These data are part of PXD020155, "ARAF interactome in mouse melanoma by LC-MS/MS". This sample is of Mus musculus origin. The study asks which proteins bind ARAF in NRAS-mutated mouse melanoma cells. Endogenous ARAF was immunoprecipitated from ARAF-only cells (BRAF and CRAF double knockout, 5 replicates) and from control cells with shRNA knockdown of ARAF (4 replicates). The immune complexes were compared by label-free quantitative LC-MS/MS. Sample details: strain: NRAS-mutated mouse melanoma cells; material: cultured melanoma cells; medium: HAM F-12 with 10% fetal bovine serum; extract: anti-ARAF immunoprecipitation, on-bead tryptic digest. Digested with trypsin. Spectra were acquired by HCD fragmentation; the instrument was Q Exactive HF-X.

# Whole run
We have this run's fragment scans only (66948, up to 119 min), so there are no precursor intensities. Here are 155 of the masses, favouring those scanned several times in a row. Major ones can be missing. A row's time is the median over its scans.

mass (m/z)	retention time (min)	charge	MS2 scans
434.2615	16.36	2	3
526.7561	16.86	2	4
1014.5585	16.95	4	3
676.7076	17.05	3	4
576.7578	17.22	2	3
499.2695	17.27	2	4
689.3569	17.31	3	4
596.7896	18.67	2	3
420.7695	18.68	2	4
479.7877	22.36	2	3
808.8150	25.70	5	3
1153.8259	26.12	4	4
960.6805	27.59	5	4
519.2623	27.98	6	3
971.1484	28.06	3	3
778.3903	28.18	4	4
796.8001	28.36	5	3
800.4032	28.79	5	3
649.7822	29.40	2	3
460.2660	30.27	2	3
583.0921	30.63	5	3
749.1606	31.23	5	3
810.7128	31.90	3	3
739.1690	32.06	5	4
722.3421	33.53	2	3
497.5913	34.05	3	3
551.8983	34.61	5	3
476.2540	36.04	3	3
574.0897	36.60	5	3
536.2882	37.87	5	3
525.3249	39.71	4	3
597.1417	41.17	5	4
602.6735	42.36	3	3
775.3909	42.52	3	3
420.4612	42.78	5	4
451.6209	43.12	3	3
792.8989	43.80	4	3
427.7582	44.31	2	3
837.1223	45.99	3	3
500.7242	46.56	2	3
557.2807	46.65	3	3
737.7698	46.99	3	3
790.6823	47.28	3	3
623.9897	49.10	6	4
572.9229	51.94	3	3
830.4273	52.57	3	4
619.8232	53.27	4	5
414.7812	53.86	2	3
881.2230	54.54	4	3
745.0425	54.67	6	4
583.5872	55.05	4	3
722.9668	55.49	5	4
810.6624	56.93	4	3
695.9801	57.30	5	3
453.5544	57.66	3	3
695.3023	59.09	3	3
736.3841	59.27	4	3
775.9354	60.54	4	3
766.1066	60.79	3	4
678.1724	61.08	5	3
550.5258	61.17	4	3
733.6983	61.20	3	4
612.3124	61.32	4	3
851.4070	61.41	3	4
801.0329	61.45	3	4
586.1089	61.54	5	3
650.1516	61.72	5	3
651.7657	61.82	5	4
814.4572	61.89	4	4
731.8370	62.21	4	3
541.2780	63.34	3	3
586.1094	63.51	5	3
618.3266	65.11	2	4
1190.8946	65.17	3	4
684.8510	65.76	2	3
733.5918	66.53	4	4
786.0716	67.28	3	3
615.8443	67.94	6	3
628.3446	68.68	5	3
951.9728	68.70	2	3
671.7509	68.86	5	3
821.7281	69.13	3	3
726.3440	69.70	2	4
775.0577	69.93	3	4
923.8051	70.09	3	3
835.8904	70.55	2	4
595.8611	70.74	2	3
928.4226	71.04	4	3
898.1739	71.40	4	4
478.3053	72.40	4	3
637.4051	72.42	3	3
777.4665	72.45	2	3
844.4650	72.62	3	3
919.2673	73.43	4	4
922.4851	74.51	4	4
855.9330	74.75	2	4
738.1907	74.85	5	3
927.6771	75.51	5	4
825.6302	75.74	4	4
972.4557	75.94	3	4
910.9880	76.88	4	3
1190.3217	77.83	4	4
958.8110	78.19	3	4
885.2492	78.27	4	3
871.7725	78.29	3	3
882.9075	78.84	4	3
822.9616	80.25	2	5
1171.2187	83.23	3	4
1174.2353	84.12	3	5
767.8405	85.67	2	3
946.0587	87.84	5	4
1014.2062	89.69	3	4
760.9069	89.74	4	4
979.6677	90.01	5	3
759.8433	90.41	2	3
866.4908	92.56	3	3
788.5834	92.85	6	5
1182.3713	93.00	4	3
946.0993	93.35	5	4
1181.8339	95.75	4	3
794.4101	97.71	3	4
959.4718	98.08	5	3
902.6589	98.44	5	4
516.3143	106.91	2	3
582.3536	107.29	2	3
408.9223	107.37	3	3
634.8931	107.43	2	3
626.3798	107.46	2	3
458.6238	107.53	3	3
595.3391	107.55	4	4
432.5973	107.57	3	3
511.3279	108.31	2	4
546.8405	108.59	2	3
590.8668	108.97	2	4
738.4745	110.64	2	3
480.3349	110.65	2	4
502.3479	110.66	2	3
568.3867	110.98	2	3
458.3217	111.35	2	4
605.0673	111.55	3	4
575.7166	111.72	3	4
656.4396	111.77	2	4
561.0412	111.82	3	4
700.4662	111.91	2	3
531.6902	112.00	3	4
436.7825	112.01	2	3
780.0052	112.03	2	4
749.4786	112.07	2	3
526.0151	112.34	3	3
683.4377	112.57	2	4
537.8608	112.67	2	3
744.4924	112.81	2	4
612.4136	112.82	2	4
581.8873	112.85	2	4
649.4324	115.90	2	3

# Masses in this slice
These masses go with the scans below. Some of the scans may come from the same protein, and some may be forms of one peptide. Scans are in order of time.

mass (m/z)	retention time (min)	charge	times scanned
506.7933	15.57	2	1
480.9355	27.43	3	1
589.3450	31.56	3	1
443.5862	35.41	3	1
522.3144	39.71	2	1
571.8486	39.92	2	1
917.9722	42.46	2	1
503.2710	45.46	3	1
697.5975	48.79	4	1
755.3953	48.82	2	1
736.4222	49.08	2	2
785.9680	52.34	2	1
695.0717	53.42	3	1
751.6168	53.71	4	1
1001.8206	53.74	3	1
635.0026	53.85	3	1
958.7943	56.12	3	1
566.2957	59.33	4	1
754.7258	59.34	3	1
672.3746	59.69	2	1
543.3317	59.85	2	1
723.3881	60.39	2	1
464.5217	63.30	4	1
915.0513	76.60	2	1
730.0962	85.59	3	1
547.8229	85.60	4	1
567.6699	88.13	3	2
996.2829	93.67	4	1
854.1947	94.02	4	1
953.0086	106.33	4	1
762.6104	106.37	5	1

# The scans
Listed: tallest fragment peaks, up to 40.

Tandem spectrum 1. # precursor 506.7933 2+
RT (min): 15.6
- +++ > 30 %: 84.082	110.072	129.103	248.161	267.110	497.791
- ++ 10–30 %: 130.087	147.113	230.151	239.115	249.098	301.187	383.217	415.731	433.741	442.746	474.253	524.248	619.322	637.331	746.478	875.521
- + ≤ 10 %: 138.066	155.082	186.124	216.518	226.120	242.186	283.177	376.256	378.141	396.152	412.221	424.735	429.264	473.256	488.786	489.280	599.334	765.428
Rank 1: HEEKLKTK 99%
Protein: Large ribosomal subunit protein uL29 (Rpl35, Q6ZWV7)
Fragment ions: 84.082 -> Imm-K-NH3; 110.072 -> Imm-H; 129.103 -> y(1)-H2O; 130.087 -> y(1)-NH3; 147.113 -> y(1); 230.151 -> y(2)-H2O; 239.115 -> a(2); 242.186 -> int KL; 248.161 -> y(2); 249.098 -> b(2)-H2O; 267.110 -> b(2); 376.256 -> y(3); 378.141 -> b(3)-H2O; 383.217 -> b(6)++; 396.152 -> b(3); 424.735 -> b(7)-H2O++; 429.264 -> y(7)-H2O++; 433.741 -> b(7)++; 497.791 -> parent-H2O++; 524.248 -> b(4); 619.322 -> b(5)-H2O; 637.331 -> b(5); 746.478 -> y(6); 765.428 -> b(6); 875.521 -> y(7)

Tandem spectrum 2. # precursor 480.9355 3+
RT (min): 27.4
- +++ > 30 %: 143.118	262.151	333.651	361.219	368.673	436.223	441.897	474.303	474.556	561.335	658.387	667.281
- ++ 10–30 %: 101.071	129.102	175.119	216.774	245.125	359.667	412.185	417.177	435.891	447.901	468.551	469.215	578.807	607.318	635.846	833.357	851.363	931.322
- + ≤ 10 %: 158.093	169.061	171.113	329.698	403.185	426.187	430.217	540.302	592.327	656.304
Rank 1: GLSSQNGQLRGPVK 45%
Protein: Probable ATP-dependent RNA helicase DDX6 (Ddx6, P54823), if the peptide is right
Fragment ions: 101.071 -> Imm-Q; 129.102 -> y(1)-H2O; 143.118 -> a(2); 171.113 -> b(2); 540.302 -> y(10)-NH3++; 592.327 -> y(11)++; 635.846 -> y(12)++

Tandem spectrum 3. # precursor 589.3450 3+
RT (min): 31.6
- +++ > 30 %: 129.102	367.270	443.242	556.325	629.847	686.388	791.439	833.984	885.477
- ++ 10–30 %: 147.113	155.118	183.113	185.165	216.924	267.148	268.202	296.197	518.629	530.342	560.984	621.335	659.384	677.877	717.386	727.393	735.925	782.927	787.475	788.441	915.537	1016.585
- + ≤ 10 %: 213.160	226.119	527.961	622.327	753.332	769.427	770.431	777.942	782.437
Rank 1: VLT(-18.01)VINQTQKENLRK 90%
Protein: Large ribosomal subunit protein uL29 (Rpl35, Q6ZWV7)
Fragment ions: 129.102 -> y(1)-H2O; 147.113 -> y(1); 185.165 -> a(2); 213.160 -> b(2); 268.202 -> a(3); 296.197 -> b(3); 518.629 -> y(13)+++; 530.342 -> y(4); 556.325 -> y(14)+++; 621.335 -> y(10)-NH3++; 629.847 -> y(10)++; 659.384 -> y(5); 677.877 -> y(11)-NH3++; 686.388 -> y(11)++; 735.925 -> y(12)++; 787.475 -> y(6); 833.984 -> y(14)++; 915.537 -> y(7); 1016.585 -> y(8)

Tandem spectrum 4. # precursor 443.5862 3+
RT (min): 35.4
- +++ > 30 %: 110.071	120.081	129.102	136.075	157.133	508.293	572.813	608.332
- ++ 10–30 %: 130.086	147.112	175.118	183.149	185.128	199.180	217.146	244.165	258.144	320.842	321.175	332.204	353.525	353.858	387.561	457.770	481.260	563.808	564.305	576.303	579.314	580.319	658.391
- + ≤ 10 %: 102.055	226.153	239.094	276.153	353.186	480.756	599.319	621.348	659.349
Rank 1: LAETYLHRIGR 99%
Protein: Probable ATP-dependent RNA helicase DDX6 (Ddx6, P54823)
Fragment ions: 102.055 -> Imm-E; 110.071 -> Imm-H; 136.075 -> Imm-Y; 157.133 -> a(2); 175.118 -> y(1); 185.128 -> b(2); 457.770 -> y(7)++; 508.293 -> y(8)++; 563.808 -> y(9)-H2O++; 564.305 -> y(9)-NH3++; 572.813 -> y(9)++; 608.332 -> y(10)++

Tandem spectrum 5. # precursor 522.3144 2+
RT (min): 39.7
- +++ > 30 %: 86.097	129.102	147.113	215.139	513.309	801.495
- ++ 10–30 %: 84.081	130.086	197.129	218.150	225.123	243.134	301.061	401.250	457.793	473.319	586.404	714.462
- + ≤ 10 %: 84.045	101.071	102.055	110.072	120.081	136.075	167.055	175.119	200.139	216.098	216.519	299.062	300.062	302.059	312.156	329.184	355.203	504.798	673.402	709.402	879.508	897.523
Rank 1: ELSQLRVAK 99%
Protein: Large ribosomal subunit protein uL29 (Rpl35, Q6ZWV7)
Fragment ions: 84.045 -> Imm-E-H2O; 84.081 -> Imm-K-NH3; 86.097 -> Imm-L/I; 101.071 -> Imm-Q; 102.055 -> a(1); 129.102 -> y(1)-H2O; 130.086 -> y(1)-NH3; 147.113 -> y(1); 200.139 -> y(2)-H2O; 215.139 -> a(2); 216.098 -> int SQ; 218.150 -> y(2); 225.123 -> b(2)-H2O; 243.134 -> b(2); 312.156 -> b(3)-H2O; 329.184 -> int LSQ; 355.203 -> b(6)-H2O++; 401.250 -> y(7)++; 457.793 -> y(8)++; 473.319 -> y(4); 513.309 -> parent-H2O++; 586.404 -> y(5); 709.402 -> b(6)-H2O; 714.462 -> y(6); 801.495 -> y(7); 879.508 -> b(8)-H2O; 897.523 -> b(8)

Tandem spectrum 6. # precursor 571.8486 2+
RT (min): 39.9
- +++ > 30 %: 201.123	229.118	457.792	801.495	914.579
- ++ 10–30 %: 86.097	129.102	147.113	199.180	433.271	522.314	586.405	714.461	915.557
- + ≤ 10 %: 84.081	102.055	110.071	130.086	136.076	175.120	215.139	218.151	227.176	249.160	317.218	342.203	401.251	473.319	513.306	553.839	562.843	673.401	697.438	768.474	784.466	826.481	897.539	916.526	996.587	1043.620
Compared with scan 5, the neutral mass is about 99.07 Da heavier. The peaks in common include that scan's y(1), y(2), y(4), y(5), y(6), y(7), y(7)++ and y(8)++. Shifted by that mass: scan 5's b(2) to 342.203 (b(3) here), b(8) to 996.587 (b(9) here).
Rank 1: VELSQLRVAK 99%
Protein: Large ribosomal subunit protein uL29 (Rpl35, Q6ZWV7)
Fragment ions: 84.081 -> Imm-K-NH3; 86.097 -> Imm-L/I; 102.055 -> Imm-E; 129.102 -> y(1)-H2O; 130.086 -> y(1)-NH3; 147.113 -> y(1); 201.123 -> a(2); 218.151 -> y(2); 229.118 -> b(2); 317.218 -> y(3); 342.203 -> b(3); 401.251 -> y(7)++; 457.792 -> y(8)++; 473.319 -> y(4); 513.306 -> y(9)-H2O++; 522.314 -> y(9)++; 562.843 -> parent-H2O++; 586.405 -> y(5); 697.438 -> y(6)-NH3; 714.461 -> y(6); 784.466 -> y(7)-NH3; 801.495 -> y(7); 826.481 -> b(7); 914.579 -> y(8); 996.587 -> b(9); 1043.620 -> y(9)

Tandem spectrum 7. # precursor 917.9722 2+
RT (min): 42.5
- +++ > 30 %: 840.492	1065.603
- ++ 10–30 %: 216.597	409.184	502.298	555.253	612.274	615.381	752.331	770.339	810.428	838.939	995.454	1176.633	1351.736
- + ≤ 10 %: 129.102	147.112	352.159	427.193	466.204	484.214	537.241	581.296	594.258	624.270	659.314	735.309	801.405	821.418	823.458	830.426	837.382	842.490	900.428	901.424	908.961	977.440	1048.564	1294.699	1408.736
Rank 1: SAGPGGGGTQPQPQLNQLK 99%
Protein: Probable ATP-dependent RNA helicase DDX6 (Ddx6, P54823)
Fragment ions: 129.102 -> y(1)-H2O; 147.112 -> y(1); 352.159 -> b(5)-H2O; 409.184 -> b(6)-H2O; 427.193 -> b(6); 466.204 -> b(7)-H2O; 484.214 -> b(7); 502.298 -> y(4); 615.381 -> y(5); 624.270 -> b(9)-H2O; 752.331 -> b(10)-H2O; 770.339 -> b(10); 810.428 -> y(16)++; 823.458 -> y(7)-NH3; 830.426 -> y(17)-NH3++; 838.939 -> y(17)++; 840.492 -> y(7); 908.961 -> parent-H2O++; 977.440 -> b(12)-H2O; 995.454 -> b(12); 1065.603 -> y(9); 1176.633 -> y(10)-NH3; 1294.699 -> y(11); 1351.736 -> y(12)

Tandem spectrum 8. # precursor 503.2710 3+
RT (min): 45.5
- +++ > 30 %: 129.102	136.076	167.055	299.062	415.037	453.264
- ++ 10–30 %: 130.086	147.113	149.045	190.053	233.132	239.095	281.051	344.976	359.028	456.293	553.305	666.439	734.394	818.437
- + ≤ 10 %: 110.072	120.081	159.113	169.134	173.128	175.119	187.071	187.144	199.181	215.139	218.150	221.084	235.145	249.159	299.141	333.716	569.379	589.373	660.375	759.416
Rank 1: ADTIATIEKEMRK via the M+2 peak 25%
Protein: Ubiquitin carboxyl-terminal hydrolase 4 (Usp4, P35123), if the peptide is right
Fragment ions: 129.102 -> y(1)-H2O; 130.086 -> y(1)-NH3; 147.113 -> y(1); 187.071 -> b(2); 553.305 -> y(9)++; 660.375 -> y(11)++

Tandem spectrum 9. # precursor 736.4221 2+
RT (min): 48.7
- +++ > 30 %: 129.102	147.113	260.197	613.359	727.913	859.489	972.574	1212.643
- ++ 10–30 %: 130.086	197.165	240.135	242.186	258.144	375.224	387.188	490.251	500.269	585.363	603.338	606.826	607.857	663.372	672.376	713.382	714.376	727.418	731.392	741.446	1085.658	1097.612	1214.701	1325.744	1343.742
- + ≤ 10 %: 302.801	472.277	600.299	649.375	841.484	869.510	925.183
Rank 1: KEELLKQLDDLK 99%
Protein: Large ribosomal subunit protein uL29 (Rpl35, Q6ZWV7)
Fragment ions: 129.102 -> y(1)-H2O; 130.086 -> y(1)-NH3; 147.113 -> y(1); 240.135 -> b(2)-H2O; 242.186 -> y(2)-H2O; 258.144 -> b(2); 260.197 -> y(2); 375.224 -> y(3); 387.188 -> b(3); 472.277 -> a(4); 490.251 -> y(4); 500.269 -> b(4); 585.363 -> a(5); 603.338 -> y(5); 606.826 -> b(10)++; 607.857 -> y(10)++; 613.359 -> b(5); 663.372 -> b(11)++; 672.376 -> y(11)++; 713.382 -> y(6)-H2O; 714.376 -> y(6)-NH3; 727.418 -> parent-H2O++; 727.913 -> parent-NH3++; 731.392 -> y(6); 741.446 -> b(6); 841.484 -> y(7)-H2O; 859.489 -> y(7); 869.510 -> b(7); 972.574 -> y(8); 1085.658 -> y(9); 1097.612 -> b(9); 1212.643 -> b(10); 1214.701 -> y(10); 1325.744 -> b(11); 1343.742 -> y(11)

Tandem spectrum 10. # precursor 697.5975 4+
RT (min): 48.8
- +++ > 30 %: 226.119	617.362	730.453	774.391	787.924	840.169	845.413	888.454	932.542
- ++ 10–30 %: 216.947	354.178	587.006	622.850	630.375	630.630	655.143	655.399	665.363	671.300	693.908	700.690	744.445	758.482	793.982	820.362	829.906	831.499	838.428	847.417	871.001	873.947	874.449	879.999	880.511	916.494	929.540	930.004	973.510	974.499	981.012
Rank 1: STINNGTPQQAQSMAATIKPGDDWKK 90%
Protein: Probable ATP-dependent RNA helicase DDX6 (Ddx6, P54823)
Fragment ions: 354.178 -> int PQQ; 665.363 -> y(12)++; 671.300 -> b(7)-NH3; 700.690 -> y(19)+++; 774.391 -> y(14)++; 829.906 -> y(15)-NH3++; 838.428 -> y(15)++; 845.413 -> y(7); 873.947 -> y(16)++; 874.449 -> y(16)++ M+1; 973.510 -> y(8)

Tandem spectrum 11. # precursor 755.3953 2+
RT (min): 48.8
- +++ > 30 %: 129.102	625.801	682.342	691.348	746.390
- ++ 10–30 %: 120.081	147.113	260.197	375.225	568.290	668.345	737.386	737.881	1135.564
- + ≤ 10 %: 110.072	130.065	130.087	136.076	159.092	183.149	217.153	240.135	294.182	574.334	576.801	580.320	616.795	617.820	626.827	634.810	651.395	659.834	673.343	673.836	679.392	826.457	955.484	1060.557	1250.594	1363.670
Rank 1: KEELLKQLDDLK and a calcium ion in place of two protons (+37.947 Da), position not fixed by the fragments 40%
Protein: Large ribosomal subunit protein uL29 (Rpl35, Q6ZWV7), if the peptide is right
Fragment ions: 129.102 -> y(1)-H2O; 130.087 -> y(1)-NH3; 147.113 -> y(1); 240.135 -> b(2)-H2O; 260.197 -> y(2); 375.225 -> y(3); 568.290 -> b(9)++; 616.795 -> b(10)-H2O++; 617.820 -> y(10)-H2O++; 625.801 -> b(10)++; 626.827 -> y(10)++; 673.343 -> b(11)-H2O++; 673.836 -> b(11)-NH3++; 682.342 -> b(11)++; 691.348 -> y(11)++; 746.390 -> parent-H2O++; 1135.564 -> b(9); 1250.594 -> b(10); 1363.670 -> b(11)

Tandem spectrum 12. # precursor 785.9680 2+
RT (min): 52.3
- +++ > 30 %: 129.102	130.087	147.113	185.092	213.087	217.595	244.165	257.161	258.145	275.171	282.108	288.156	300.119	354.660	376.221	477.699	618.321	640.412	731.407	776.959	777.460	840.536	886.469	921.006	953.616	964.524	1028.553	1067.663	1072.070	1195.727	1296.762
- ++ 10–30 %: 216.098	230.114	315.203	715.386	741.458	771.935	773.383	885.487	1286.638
Rank 1: SIARVLTVINQTQK 99%
Protein: Large ribosomal subunit protein uL29 (Rpl35, Q6ZWV7)
Fragment ions: 129.102 -> y(1)-H2O; 130.087 -> y(1)-NH3; 147.113 -> y(1); 230.114 -> int QT; 244.165 -> a(3); 257.161 -> y(2)-H2O; 258.145 -> y(2)-NH3; 275.171 -> y(2); 376.221 -> y(3); 618.321 -> y(5); 640.412 -> b(6); 731.407 -> y(6); 741.458 -> b(7); 776.959 -> parent-H2O++; 777.460 -> parent-NH3++; 840.536 -> b(8); 953.616 -> b(9); 1067.663 -> b(10); 1195.727 -> b(11); 1296.762 -> b(12)

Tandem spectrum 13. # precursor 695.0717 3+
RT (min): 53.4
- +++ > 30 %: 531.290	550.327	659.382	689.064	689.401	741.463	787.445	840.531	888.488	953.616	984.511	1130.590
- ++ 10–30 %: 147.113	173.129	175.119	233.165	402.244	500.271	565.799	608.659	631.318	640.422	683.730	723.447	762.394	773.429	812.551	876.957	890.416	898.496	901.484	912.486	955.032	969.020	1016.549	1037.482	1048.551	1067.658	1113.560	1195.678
Against scan 12, the neutral mass is about 512.27 Da heavier. The peaks in common include that scan's b(6), b(7), b(8), b(9) and b(10). Shifted by that mass: that scan's y(1) to 659.382 (y(5) here), y(2) to 787.445 (y(6) here), y(3) to 888.488 (y(7) here), y(5) to 1130.590 (y(9) here).
Rank 1: SIARVLTVINQTQKENLR 99%
Protein: Large ribosomal subunit protein uL29 (Rpl35, Q6ZWV7)
Fragment ions: 173.129 -> a(2); 175.119 -> y(1); 402.244 -> y(3); 500.271 -> y(8)-NH3++; 531.290 -> y(4); 565.799 -> y(9)++; 640.422 -> b(6); 659.382 -> y(5); 689.064 -> parent-H2O+++; 689.401 -> parent-NH3+++; 723.447 -> b(7)-H2O; 741.463 -> b(7); 787.445 -> y(6); 840.531 -> b(8); 888.488 -> y(7); 898.496 -> b(16)++; 953.616 -> b(9); 1016.549 -> y(8); 1067.658 -> b(10); 1113.560 -> y(9)-NH3; 1130.590 -> y(9)
Further peaks fit a co-eluting peptide: RTFPEMQFFQQENVRK [z=3] - 147.113 -> y(1); 631.318 -> b(5); 773.429 -> y(6); 890.416 -> b(7); 901.484 -> y(7); 1037.482 -> b(8); 1048.551 -> y(8)

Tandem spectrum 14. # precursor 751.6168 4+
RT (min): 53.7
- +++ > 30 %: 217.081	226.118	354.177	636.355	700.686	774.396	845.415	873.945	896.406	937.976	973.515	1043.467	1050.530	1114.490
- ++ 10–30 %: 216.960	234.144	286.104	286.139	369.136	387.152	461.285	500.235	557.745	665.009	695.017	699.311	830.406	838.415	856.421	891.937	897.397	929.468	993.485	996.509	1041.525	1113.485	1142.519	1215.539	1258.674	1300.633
Compared with scan 10, this peptide measures about 216.08 Da heavier. Recurring here: scan 10's y(7), y(8), y(14)++, y(15)++, y(16)++ and y(19)+++.
Rank 1: N(+0.98)TSTINNGTPQQAQSMAATIKPGDDWKK 75%; alternatively NTSTINN(+0.98)GTPQQAQSMAATIKPGDDWKK 10%
The fragments leave the site open.
Protein: Probable ATP-dependent RNA helicase DDX6 (Ddx6, P54823)
Fragment ions (best match): 217.081 -> b(2); 226.118 -> int PQ; 286.104 -> b(3)-H2O; 354.177 -> int PQQ; 387.152 -> b(4)-H2O; 461.285 -> y(3); 500.235 -> b(5)-H2O; 699.311 -> int PGDDWK; 700.686 -> y(19)+++; 774.396 -> y(14)++; 838.415 -> y(15)++; 845.415 -> y(7); 873.945 -> y(16)++; 929.468 -> y(17)-NH3++; 937.976 -> y(17)++; 973.515 -> y(8); 993.485 -> y(18)-NH3++; 1041.525 -> y(19)-H2O++; 1050.530 -> y(19)++; 1258.674 -> y(11)

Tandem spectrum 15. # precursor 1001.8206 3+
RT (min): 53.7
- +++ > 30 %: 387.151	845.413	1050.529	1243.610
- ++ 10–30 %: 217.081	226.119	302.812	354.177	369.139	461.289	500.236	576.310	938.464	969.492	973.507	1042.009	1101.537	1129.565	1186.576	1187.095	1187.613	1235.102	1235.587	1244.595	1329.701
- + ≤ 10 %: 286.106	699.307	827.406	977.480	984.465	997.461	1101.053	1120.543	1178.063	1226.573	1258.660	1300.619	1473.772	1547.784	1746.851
Rank 1: N(+0.98)TSTINNGTPQQAQSMAATIKPGDDWKK 98%
Protein: Probable ATP-dependent RNA helicase DDX6 (Ddx6, P54823)
Fragment ions: 217.081 -> b(2); 226.119 -> int PQ; 286.106 -> b(3)-H2O; 354.177 -> int PQQ; 387.151 -> b(4)-H2O; 461.289 -> y(3); 500.236 -> b(5)-H2O; 576.310 -> y(4); 699.307 -> int PGDDWK; 827.406 -> y(7)-H2O; 845.413 -> y(7); 973.507 -> y(8); 1042.009 -> y(19)-NH3++; 1050.529 -> y(19)++; 1101.053 -> y(20)++; 1120.543 -> y(21)-H2O++; 1129.565 -> y(21)++; 1178.063 -> y(22)-NH3++; 1186.576 -> y(22)++; 1235.102 -> y(23)-NH3++; 1243.610 -> y(23)++; 1258.660 -> y(11); 1329.701 -> y(12); 1547.784 -> y(14); 1746.851 -> y(16)

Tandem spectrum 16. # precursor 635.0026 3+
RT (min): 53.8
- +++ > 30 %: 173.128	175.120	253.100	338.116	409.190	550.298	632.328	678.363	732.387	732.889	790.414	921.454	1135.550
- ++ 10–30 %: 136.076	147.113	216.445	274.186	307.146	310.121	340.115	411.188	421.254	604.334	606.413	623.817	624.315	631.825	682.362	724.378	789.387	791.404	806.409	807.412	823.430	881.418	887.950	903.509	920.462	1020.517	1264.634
Rank 1: KEAVSDLEQLWKQNSK 90%
Protein: Signal recognition particle subunit SRP72 (Srp72, F8VQC1)
Fragment ions: 147.113 -> y(1); 307.146 -> b(6)-NH3++; 604.334 -> y(5); 790.414 -> y(6); 823.430 -> y(14)++; 887.950 -> y(15)++; 903.509 -> y(7)

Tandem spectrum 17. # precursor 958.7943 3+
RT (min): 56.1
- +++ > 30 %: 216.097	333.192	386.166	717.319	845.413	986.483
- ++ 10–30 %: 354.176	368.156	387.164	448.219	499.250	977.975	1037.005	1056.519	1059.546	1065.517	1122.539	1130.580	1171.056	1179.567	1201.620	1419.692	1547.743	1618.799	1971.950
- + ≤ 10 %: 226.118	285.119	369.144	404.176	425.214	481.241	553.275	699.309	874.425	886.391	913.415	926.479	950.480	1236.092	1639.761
Rank 1: NTSTINNGTPQQAQSMAATIKPGDDWK 99%
Protein: Probable ATP-dependent RNA helicase DDX6 (Ddx6, P54823)
Fragment ions: 216.097 -> b(2); 226.118 -> int PQ; 285.119 -> b(3)-H2O; 333.192 -> y(2); 354.176 -> int PQQ; 386.166 -> b(4)-H2O; 387.164 -> int NNGT; 404.176 -> b(4); 425.214 -> int PQQA; 448.219 -> y(3); 499.250 -> b(5)-H2O; 553.275 -> int PQQAQ; 699.309 -> y(6)-H2O; 717.319 -> y(6); 845.413 -> y(7); 886.391 -> b(9)-NH3; 977.975 -> y(18)-NH3++; 986.483 -> y(18)++; 1037.005 -> y(19)++; 1056.519 -> y(20)-H2O++; 1059.546 -> y(9); 1065.517 -> y(20)++; 1122.539 -> y(21)++; 1130.580 -> y(10); 1171.056 -> y(22)-NH3++; 1179.567 -> y(22)++; 1201.620 -> y(11); 1236.092 -> y(23)++; 1419.692 -> y(13); 1547.743 -> y(14); 1618.799 -> y(15); 1971.950 -> y(18)

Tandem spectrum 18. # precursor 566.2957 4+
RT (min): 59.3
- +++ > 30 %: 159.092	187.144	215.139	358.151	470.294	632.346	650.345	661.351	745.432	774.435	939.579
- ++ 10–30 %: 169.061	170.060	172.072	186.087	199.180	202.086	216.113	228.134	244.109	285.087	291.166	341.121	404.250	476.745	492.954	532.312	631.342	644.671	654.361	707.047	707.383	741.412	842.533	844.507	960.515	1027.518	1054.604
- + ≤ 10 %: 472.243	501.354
Rank 1: WDPARLNESTTFVLGSRANK 60%
Protein: Deoxynucleotidyltransferase terminal-interacting protein 1 (Dnttip1, Q99LB0), if the peptide is right
Fragment ions: 159.092 -> Imm-W; 632.346 -> y(6); 654.361 -> y(18)+++; 745.432 -> y(7); 844.507 -> y(8)
Further peaks fit a co-eluting peptide: TLINAEDPPMIVVRK [z=3] - 215.139 -> b(2); 501.354 -> y(4); 842.533 -> y(7); 939.579 -> y(8); 1054.604 -> y(9)

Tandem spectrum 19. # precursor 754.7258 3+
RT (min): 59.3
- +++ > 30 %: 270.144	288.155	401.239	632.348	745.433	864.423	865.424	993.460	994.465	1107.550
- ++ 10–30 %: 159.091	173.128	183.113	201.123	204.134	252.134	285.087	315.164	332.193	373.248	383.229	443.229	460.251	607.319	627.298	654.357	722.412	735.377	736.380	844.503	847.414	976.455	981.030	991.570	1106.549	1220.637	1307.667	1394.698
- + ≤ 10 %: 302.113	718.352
Rank 1: WDPARLNESTTFVLGSRANK 90%
Protein: Deoxynucleotidyltransferase terminal-interacting protein 1 (Dnttip1, Q99LB0)
Fragment ions: 159.091 -> Imm-W; 302.113 -> b(2); 315.164 -> y(3)-NH3; 332.193 -> y(3); 627.298 -> b(11)-H2O++; 632.348 -> y(6); 654.357 -> y(18)+++; 745.433 -> y(7); 844.503 -> y(8); 981.030 -> y(18)++; 991.570 -> y(9)
Further peaks fit a co-eluting peptide: ISSLLEEQFQQGK [z=2] - 201.123 -> b(2); 204.134 -> y(2); 288.155 -> b(3); 401.239 -> b(4); 460.251 -> y(4); 607.319 -> y(5); 735.377 -> y(6); 864.423 -> y(7); 993.460 -> y(8); 1106.549 -> y(9)

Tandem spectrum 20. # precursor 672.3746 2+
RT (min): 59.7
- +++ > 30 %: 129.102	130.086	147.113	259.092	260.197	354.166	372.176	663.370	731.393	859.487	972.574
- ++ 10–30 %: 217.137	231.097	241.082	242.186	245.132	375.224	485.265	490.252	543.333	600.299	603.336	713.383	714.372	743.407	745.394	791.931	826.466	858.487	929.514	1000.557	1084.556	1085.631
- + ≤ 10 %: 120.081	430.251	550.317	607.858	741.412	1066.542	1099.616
Compared with scan 9, the neutral mass is about 128.10 Da lighter. Recurring here: that scan's y(2), y(3), y(4), y(5), y(6), y(7), y(8) and y(10)++. Shifted by that mass: scan 9's b(3) to 259.092 (b(2) here), b(4) to 372.176 (b(3) here), b(5) to 485.265 (b(4) here), b(7) to 741.412 (b(6) here), b(10) to 1084.556 (b(9) here).
Rank 1: EELLKQLDDLK 99%
Protein: Large ribosomal subunit protein uL29 (Rpl35, Q6ZWV7)
Fragment ions: 129.102 -> y(1)-H2O; 130.086 -> y(1)-NH3; 147.113 -> y(1); 231.097 -> a(2); 241.082 -> b(2)-H2O; 242.186 -> y(2)-H2O; 259.092 -> b(2); 260.197 -> y(2); 354.166 -> b(3)-H2O; 372.176 -> b(3); 375.224 -> y(3); 430.251 -> y(7)++; 485.265 -> b(4); 490.252 -> y(4); 543.333 -> y(9)++; 603.336 -> y(5); 607.858 -> y(10)++; 663.370 -> parent-H2O++; 713.383 -> y(6)-H2O; 714.372 -> y(6)-NH3; 731.393 -> y(6); 741.412 -> b(6); 859.487 -> y(7); 972.574 -> y(8); 1066.542 -> b(9)-H2O; 1084.556 -> b(9)

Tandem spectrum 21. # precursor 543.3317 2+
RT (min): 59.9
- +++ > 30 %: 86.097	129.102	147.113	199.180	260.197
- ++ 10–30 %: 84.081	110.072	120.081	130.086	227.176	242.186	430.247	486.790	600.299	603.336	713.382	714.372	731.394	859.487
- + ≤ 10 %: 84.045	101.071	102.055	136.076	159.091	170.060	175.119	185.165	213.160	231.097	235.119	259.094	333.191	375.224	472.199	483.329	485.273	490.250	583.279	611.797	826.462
Compared with scan 20, this peptide measures about 258.09 Da lighter. Shared peaks include scan 20's y(1), y(2), y(3), y(4), y(5), y(6), y(7) and y(7)++. Shifted by that mass: that scan's b(4) to 227.176 (b(2) here), b(6) to 483.329 (b(4) here), b(9) to 826.462 (b(7) here).
Rank 1: LLKQLDDLK 99%
Protein: Large ribosomal subunit protein uL29 (Rpl35, Q6ZWV7)
Fragment ions: 84.045 -> Imm-Q-NH3; 84.081 -> Imm-K-NH3; 86.097 -> Imm-L/I; 101.071 -> Imm-Q; 129.102 -> y(1)-H2O; 130.086 -> y(1)-NH3; 147.113 -> y(1); 199.180 -> a(2); 227.176 -> b(2); 242.186 -> y(2)-H2O; 260.197 -> y(2); 375.224 -> y(3); 430.247 -> y(7)++; 483.329 -> b(4); 485.273 -> int KQLD; 486.790 -> y(8)++; 490.250 -> y(4); 603.336 -> y(5); 713.382 -> y(6)-H2O; 714.372 -> y(6)-NH3; 731.394 -> y(6); 826.462 -> b(7); 859.487 -> y(7)

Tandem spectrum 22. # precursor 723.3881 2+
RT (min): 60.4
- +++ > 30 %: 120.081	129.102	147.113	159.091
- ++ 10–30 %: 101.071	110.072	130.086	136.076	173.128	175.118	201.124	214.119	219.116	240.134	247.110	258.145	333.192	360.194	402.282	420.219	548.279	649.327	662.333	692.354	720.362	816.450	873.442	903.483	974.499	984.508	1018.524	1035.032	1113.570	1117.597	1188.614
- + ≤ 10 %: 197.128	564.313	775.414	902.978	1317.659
Rank 1: KEAVSDLEQLWK 99%
Protein: Signal recognition particle subunit SRP72 (Srp72, F8VQC1)
Fragment ions: 101.071 -> Imm-Q; 129.102 -> y(1)-H2O; 130.086 -> y(1)-NH3; 147.113 -> y(1); 159.091 -> Imm-W; 240.134 -> b(2)-H2O; 258.145 -> b(2); 333.192 -> y(2); 548.279 -> b(10)-H2O++; 816.450 -> y(6); 1018.524 -> y(8); 1113.570 -> b(10); 1117.597 -> y(9); 1188.614 -> y(10); 1317.659 -> y(11)

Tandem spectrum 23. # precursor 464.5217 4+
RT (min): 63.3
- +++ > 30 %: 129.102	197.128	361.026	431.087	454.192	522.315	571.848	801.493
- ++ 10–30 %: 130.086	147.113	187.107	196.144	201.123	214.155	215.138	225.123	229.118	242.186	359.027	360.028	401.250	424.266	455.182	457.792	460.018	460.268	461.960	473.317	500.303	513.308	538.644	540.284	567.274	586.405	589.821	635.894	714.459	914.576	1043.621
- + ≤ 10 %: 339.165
Compared with scan 6, this peptide measures about 712.38 Da heavier. The peaks in common include that scan's y(5), y(6), y(7), y(7)++, y(8), y(8)++, y(9) and y(9)++.
Rank 1: QLDDLKVELSQLRVAK 99%
Protein: Large ribosomal subunit protein uL29 (Rpl35, Q6ZWV7)
Fragment ions: 129.102 -> y(1)-H2O; 130.086 -> y(1)-NH3; 147.113 -> y(1); 201.123 -> y(2)-NH3; 214.155 -> a(2); 225.123 -> b(2)-NH3; 229.118 -> int LD; 242.186 -> int LK; 339.165 -> b(3)-H2O; 401.250 -> y(7)++; 424.266 -> y(11)+++; 454.192 -> b(4)-H2O; 455.182 -> b(4)-NH3; 457.792 -> y(8)++; 460.018 -> parent-H2O++++; 460.268 -> parent-NH3++++; 461.960 -> y(12)+++; 473.317 -> y(4); 500.303 -> y(13)+++; 513.308 -> y(9)-H2O++; 522.315 -> y(9)++; 538.644 -> y(14)+++; 567.274 -> b(5)-H2O; 571.848 -> y(10)++; 586.405 -> y(5); 635.894 -> y(11)++; 714.459 -> y(6); 801.493 -> y(7); 914.576 -> y(8); 1043.621 -> y(9)

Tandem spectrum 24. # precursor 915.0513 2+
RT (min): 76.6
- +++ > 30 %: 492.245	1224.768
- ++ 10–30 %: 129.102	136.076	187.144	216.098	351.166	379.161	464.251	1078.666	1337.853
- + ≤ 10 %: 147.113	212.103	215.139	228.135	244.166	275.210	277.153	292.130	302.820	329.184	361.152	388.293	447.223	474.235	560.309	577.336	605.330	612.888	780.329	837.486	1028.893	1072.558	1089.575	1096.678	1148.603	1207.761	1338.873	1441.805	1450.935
Rank 1: SGAYLIPLLERLDLKK 90%
Protein: Probable ATP-dependent RNA helicase DDX6 (Ddx6, P54823)
Fragment ions: 129.102 -> y(1)-H2O; 136.076 -> Imm-Y; 147.113 -> y(1); 216.098 -> b(3); 275.210 -> y(2); 277.153 -> int YL; 292.130 -> int GAY; 351.166 -> a(4); 361.152 -> b(4)-H2O; 379.161 -> b(4); 388.293 -> y(3); 464.251 -> a(5); 474.235 -> b(5)-H2O; 492.245 -> b(5); 577.336 -> a(6); 605.330 -> b(6); 612.888 -> y(10)++; 1224.768 -> y(10); 1337.853 -> y(11); 1441.805 -> b(13); 1450.935 -> y(12)

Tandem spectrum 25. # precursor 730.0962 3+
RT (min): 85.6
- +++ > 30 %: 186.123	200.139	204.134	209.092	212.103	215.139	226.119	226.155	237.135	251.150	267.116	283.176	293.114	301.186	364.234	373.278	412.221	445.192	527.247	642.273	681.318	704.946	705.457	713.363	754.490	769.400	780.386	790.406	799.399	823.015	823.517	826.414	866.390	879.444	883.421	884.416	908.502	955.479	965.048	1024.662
Rank 1: LDDTVHVVIATPGRILDLIK 90%
Protein: Probable ATP-dependent RNA helicase DDX6 (Ddx6, P54823)
Fragment ions: 373.278 -> y(3); 445.192 -> b(4); 681.318 -> b(6); 704.946 -> y(13)++; 754.490 -> y(14)++; 780.386 -> b(7); 823.015 -> y(15)++; 823.517 -> y(15)++ M+1; 879.444 -> b(8); 908.502 -> b(17)++; 965.048 -> b(18)++; 1024.662 -> y(9)

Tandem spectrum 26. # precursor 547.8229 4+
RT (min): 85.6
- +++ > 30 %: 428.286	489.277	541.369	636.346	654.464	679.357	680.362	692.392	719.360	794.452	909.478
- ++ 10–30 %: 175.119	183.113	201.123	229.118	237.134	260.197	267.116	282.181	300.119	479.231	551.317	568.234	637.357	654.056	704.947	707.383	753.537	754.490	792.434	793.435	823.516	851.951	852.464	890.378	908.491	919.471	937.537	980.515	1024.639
Same neutral mass as scan 25, at another charge and at about the same time. The peaks in common include that scan's b(17)++, y(9), y(13)++ and y(14)++.
Rank 1: LDDTVHVVIATPGRILDLIK 90%
Protein: Probable ATP-dependent RNA helicase DDX6 (Ddx6, P54823)
Fragment ions: 201.123 -> a(2); 229.118 -> b(2); 260.197 -> y(2); 654.056 -> y(18)+++; 692.392 -> y(19)+++; 704.947 -> y(13)++; 754.490 -> y(14)++; 794.452 -> b(15)++; 908.491 -> b(17)++; 1024.639 -> y(9)

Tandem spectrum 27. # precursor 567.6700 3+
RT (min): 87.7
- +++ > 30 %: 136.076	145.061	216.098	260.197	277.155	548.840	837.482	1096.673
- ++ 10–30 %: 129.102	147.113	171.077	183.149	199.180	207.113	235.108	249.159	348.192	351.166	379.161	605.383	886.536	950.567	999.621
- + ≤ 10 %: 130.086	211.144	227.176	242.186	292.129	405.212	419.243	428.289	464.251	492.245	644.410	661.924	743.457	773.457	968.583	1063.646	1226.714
Against scan 24, the neutral mass is about 128.10 Da lighter. Recurring here: that scan's b(3), b(4), b(5) and y(1). Moved by the same mass, divided by the ion's charge: that scan's y(3) to 260.197 (y(2) here), y(10) to 1096.673 (y(9) here), y(10)++ to 548.840 (y(9)++ here).
Rank 1: SGAYLIPLLERLDLK 99%
Protein: Probable ATP-dependent RNA helicase DDX6 (Ddx6, P54823)
Fragment ions: 129.102 -> y(1)-H2O; 130.086 -> y(1)-NH3; 136.076 -> Imm-Y; 145.061 -> b(2); 147.113 -> y(1); 183.149 -> int IP-CO; 199.180 -> int LI-CO; 207.113 -> int AY-CO; 211.144 -> int IP; 216.098 -> b(3); 227.176 -> int LI; 235.108 -> int AY; 242.186 -> y(2)-H2O; 249.159 -> int YL-CO; 260.197 -> y(2); 277.155 -> int YL; 292.129 -> int GAY; 348.192 -> int AYL; 351.166 -> a(4); 379.161 -> b(4); 405.212 -> int GAYL; 464.251 -> a(5); 492.245 -> b(5); 548.840 -> y(9)++; 605.383 -> y(10)++; 644.410 -> y(5); 661.924 -> y(11)++; 743.457 -> y(12)++; 773.457 -> y(6); 886.536 -> y(7); 999.621 -> y(8); 1096.673 -> y(9)

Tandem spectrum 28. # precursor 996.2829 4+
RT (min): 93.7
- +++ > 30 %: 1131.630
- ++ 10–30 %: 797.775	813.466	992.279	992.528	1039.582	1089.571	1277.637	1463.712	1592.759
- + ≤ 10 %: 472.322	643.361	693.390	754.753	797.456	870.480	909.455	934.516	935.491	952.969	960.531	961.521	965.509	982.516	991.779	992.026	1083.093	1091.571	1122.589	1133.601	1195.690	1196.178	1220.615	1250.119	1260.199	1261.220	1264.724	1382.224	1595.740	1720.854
Rank 1: RELLMGIFEMGWEKPSPIQEESIPIALSGRDILAR 90%
Protein: Probable ATP-dependent RNA helicase DDX6 (Ddx6, P54823)
Fragment ions: 472.322 -> y(4); 643.361 -> b(5); 693.390 -> y(19)+++; 754.753 -> y(21)+++; 797.456 -> y(22)+++; 813.466 -> b(7); 870.480 -> y(16)++; 909.455 -> b(15)++; 934.516 -> y(17)++; 952.969 -> b(16)++; 960.531 -> b(8); 991.779 -> parent-H2O++++; 992.026 -> parent-NH3++++; 992.279 -> parent-NH3++++ M+1; 992.528 -> parent-NH3++++ M+2; 1039.582 -> y(19)++; 1083.093 -> y(20)++; 1089.571 -> b(9); 1131.630 -> y(21)++; 1195.690 -> y(22)++; 1220.615 -> b(10); 1260.199 -> y(23)++; 1264.724 -> y(12)-NH3; 1277.637 -> b(11); 1463.712 -> b(12); 1592.759 -> b(13); 1720.854 -> b(14)

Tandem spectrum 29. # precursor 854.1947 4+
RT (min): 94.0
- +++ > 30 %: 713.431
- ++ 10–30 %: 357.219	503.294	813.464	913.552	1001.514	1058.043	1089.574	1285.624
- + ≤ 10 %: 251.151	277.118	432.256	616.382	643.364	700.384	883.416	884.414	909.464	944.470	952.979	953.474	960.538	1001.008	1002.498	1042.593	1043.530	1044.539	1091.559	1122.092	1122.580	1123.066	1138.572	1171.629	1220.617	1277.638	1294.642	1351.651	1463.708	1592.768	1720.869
Against scan 28, this peptide measures about 568.35 Da lighter. Shared peaks include that scan's b(9), b(10), b(11), b(12), b(13), b(14), b(15)++ and b(16)++.
Rank 1: RELLMGIFEMGWEKPSPIQEESIPIALSGR 99%
Protein: Probable ATP-dependent RNA helicase DDX6 (Ddx6, P54823)
Fragment ions: 277.118 -> int FE; 357.219 -> y(7)++; 432.256 -> y(4); 503.294 -> y(5); 616.382 -> y(6); 643.364 -> b(5); 700.384 -> b(6); 713.431 -> y(7); 813.464 -> b(7); 909.464 -> b(15)++; 913.552 -> y(9); 944.470 -> b(16)-NH3++; 952.979 -> b(16)++; 953.474 -> b(16)++ M+1; 960.538 -> b(8); 1001.514 -> b(17)++; 1042.593 -> y(10); 1043.530 -> y(28)+++; 1058.043 -> b(18)++; 1089.574 -> b(9); 1122.092 -> b(19)++; 1171.629 -> y(11); 1220.617 -> b(10); 1277.638 -> b(11); 1285.624 -> b(22)-H2O++; 1294.642 -> b(22)++; 1463.708 -> b(12); 1592.768 -> b(13); 1720.869 -> b(14)

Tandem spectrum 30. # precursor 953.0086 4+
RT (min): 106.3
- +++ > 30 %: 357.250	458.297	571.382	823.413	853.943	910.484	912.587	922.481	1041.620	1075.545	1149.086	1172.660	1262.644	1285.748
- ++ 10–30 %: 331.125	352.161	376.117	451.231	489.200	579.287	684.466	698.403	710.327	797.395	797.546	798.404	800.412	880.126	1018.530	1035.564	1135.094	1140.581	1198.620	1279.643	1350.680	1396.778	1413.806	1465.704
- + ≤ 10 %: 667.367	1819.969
Rank 1: VDHVQMIVLDEADKLLSQDFVQIMEDIILTLPK 99%
Protein: Probable ATP-dependent RNA helicase DDX6 (Ddx6, P54823)
Fragment ions: 331.125 -> int SQD; 352.161 -> b(3); 357.250 -> y(3); 376.117 -> int MED; 451.231 -> b(4); 458.297 -> y(4); 489.200 -> int IMED; 571.382 -> y(5); 579.287 -> b(5); 684.466 -> y(6); 698.403 -> y(12)-H2O++; 710.327 -> b(6); 797.395 -> b(14)++; 797.546 -> y(7); 823.413 -> b(7); 853.943 -> b(15)++; 910.484 -> b(16)++; 912.587 -> y(8); 922.481 -> b(8); 1018.530 -> b(9)-NH3; 1035.564 -> b(9); 1041.620 -> y(9); 1075.545 -> b(19)++; 1140.581 -> b(20)-NH3++; 1149.086 -> b(20)++; 1172.660 -> y(10); 1198.620 -> b(21)++; 1262.644 -> b(22)++; 1279.643 -> b(11); 1285.748 -> y(11); 1350.680 -> b(12); 1396.778 -> y(12)-NH3; 1413.806 -> y(12); 1465.704 -> b(13); 1819.969 -> b(16)

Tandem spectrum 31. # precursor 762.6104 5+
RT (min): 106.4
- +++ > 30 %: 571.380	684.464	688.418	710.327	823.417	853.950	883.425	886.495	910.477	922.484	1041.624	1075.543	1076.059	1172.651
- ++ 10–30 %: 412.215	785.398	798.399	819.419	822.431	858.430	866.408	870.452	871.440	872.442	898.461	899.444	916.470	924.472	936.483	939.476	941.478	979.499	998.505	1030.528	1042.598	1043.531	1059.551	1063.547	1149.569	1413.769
Same neutral mass as scan 30, in a different charge state and at about the same time. The peaks in common include scan 30's b(8), b(15)++, b(16)++, b(19)++, y(5), y(6), y(9) and y(10).
Rank 1: VDHVQMIVLDEADKLLSQDFVQIMEDIILTLPK 90%
Protein: Probable ATP-dependent RNA helicase DDX6 (Ddx6, P54823)
Fragment ions: 412.215 -> b(7)++; 571.380 -> y(5); 684.464 -> y(6); 710.327 -> b(6); 823.417 -> b(7); 853.950 -> b(15)++; 910.477 -> b(16)++; 922.484 -> b(8); 1041.624 -> y(9); 1075.543 -> b(19)++; 1172.651 -> y(10)

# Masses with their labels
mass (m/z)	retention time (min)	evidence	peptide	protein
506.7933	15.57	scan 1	HEEKLKTK	Rpl35
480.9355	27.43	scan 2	GLSSQNGQLRGPVK (only a guess)	Ddx6, if the peptide is right
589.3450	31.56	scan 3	VLT(-18.01)VINQTQKENLRK	Rpl35
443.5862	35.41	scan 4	LAETYLHRIGR	Ddx6
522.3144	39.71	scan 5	ELSQLRVAK	Rpl35
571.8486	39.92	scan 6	VELSQLRVAK	Rpl35
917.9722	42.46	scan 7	SAGPGGGGTQPQPQLNQLK	Ddx6
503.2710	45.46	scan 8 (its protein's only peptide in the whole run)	ADTIATIEKEMRK via the M+2 peak (only a guess)	Usp4, if the peptide is right (rests on one peptide)
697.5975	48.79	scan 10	STINNGTPQQAQSMAATIKPGDDWKK	Ddx6
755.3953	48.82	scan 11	KEELLKQLDDLK and a calcium ion in place of two protons (+37.947 Da), position not fixed by the fragments (only a guess)	Rpl35, if the peptide is right
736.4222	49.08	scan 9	KEELLKQLDDLK	Rpl35
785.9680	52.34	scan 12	SIARVLTVINQTQK	Rpl35
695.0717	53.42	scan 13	SIARVLTVINQTQKENLR	Rpl35
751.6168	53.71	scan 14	N(+0.98)TSTINNGTPQQAQSMAATIKPGDDWKK (site uncertain)	Ddx6
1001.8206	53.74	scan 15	N(+0.98)TSTINNGTPQQAQSMAATIKPGDDWKK	Ddx6
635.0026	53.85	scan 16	KEAVSDLEQLWKQNSK	Srp72
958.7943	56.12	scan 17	NTSTINNGTPQQAQSMAATIKPGDDWK	Ddx6
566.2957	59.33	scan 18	WDPARLNESTTFVLGSRANK (uncertain)	Dnttip1, if the peptide is right
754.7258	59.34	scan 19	WDPARLNESTTFVLGSRANK	Dnttip1
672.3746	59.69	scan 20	EELLKQLDDLK	Rpl35
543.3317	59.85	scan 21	LLKQLDDLK	Rpl35
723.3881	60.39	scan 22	KEAVSDLEQLWK	Srp72
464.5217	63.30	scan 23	QLDDLKVELSQLRVAK	Rpl35
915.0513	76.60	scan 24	SGAYLIPLLERLDLKK	Ddx6
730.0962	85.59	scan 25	LDDTVHVVIATPGRILDLIK	Ddx6
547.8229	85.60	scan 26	LDDTVHVVIATPGRILDLIK	Ddx6
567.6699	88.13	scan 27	SGAYLIPLLERLDLK	Ddx6
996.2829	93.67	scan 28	RELLMGIFEMGWEKPSPIQEESIPIALSGRDILAR	Ddx6
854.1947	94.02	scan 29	RELLMGIFEMGWEKPSPIQEESIPIALSGR	Ddx6
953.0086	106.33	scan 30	VDHVQMIVLDEADKLLSQDFVQIMEDIILTLPK	Ddx6
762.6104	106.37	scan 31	VDHVQMIVLDEADKLLSQDFVQIMEDIILTLPK	Ddx6

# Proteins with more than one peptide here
- Scans 1, 3, 5, 6, 9, 12, 13, 20, 21 and 23: 10 peptides of Large ribosomal subunit protein uL29 (Rpl35, Q6ZWV7). These scans cover residues 14-35, 53-71 and 98-105 of its 123 residues. Scan 11 may belong here too.
- Scans 4, 7, 10, 14, 15, 17, 24, 25, 26, 27, 28, 29, 30 and 31: 11 peptides of Probable ATP-dependent RNA helicase DDX6 (Ddx6, P54823). These scans cover residues 28-74, 105-139, 147-162, 212-231, 237-269 and 414-424 of its 483 residues. Scan 2 may belong here too.
- Scans 16 and 22: 2 peptides of Signal recognition particle subunit SRP72 (Srp72, F8VQC1). These scans cover residues 464-479 of its 671 residues.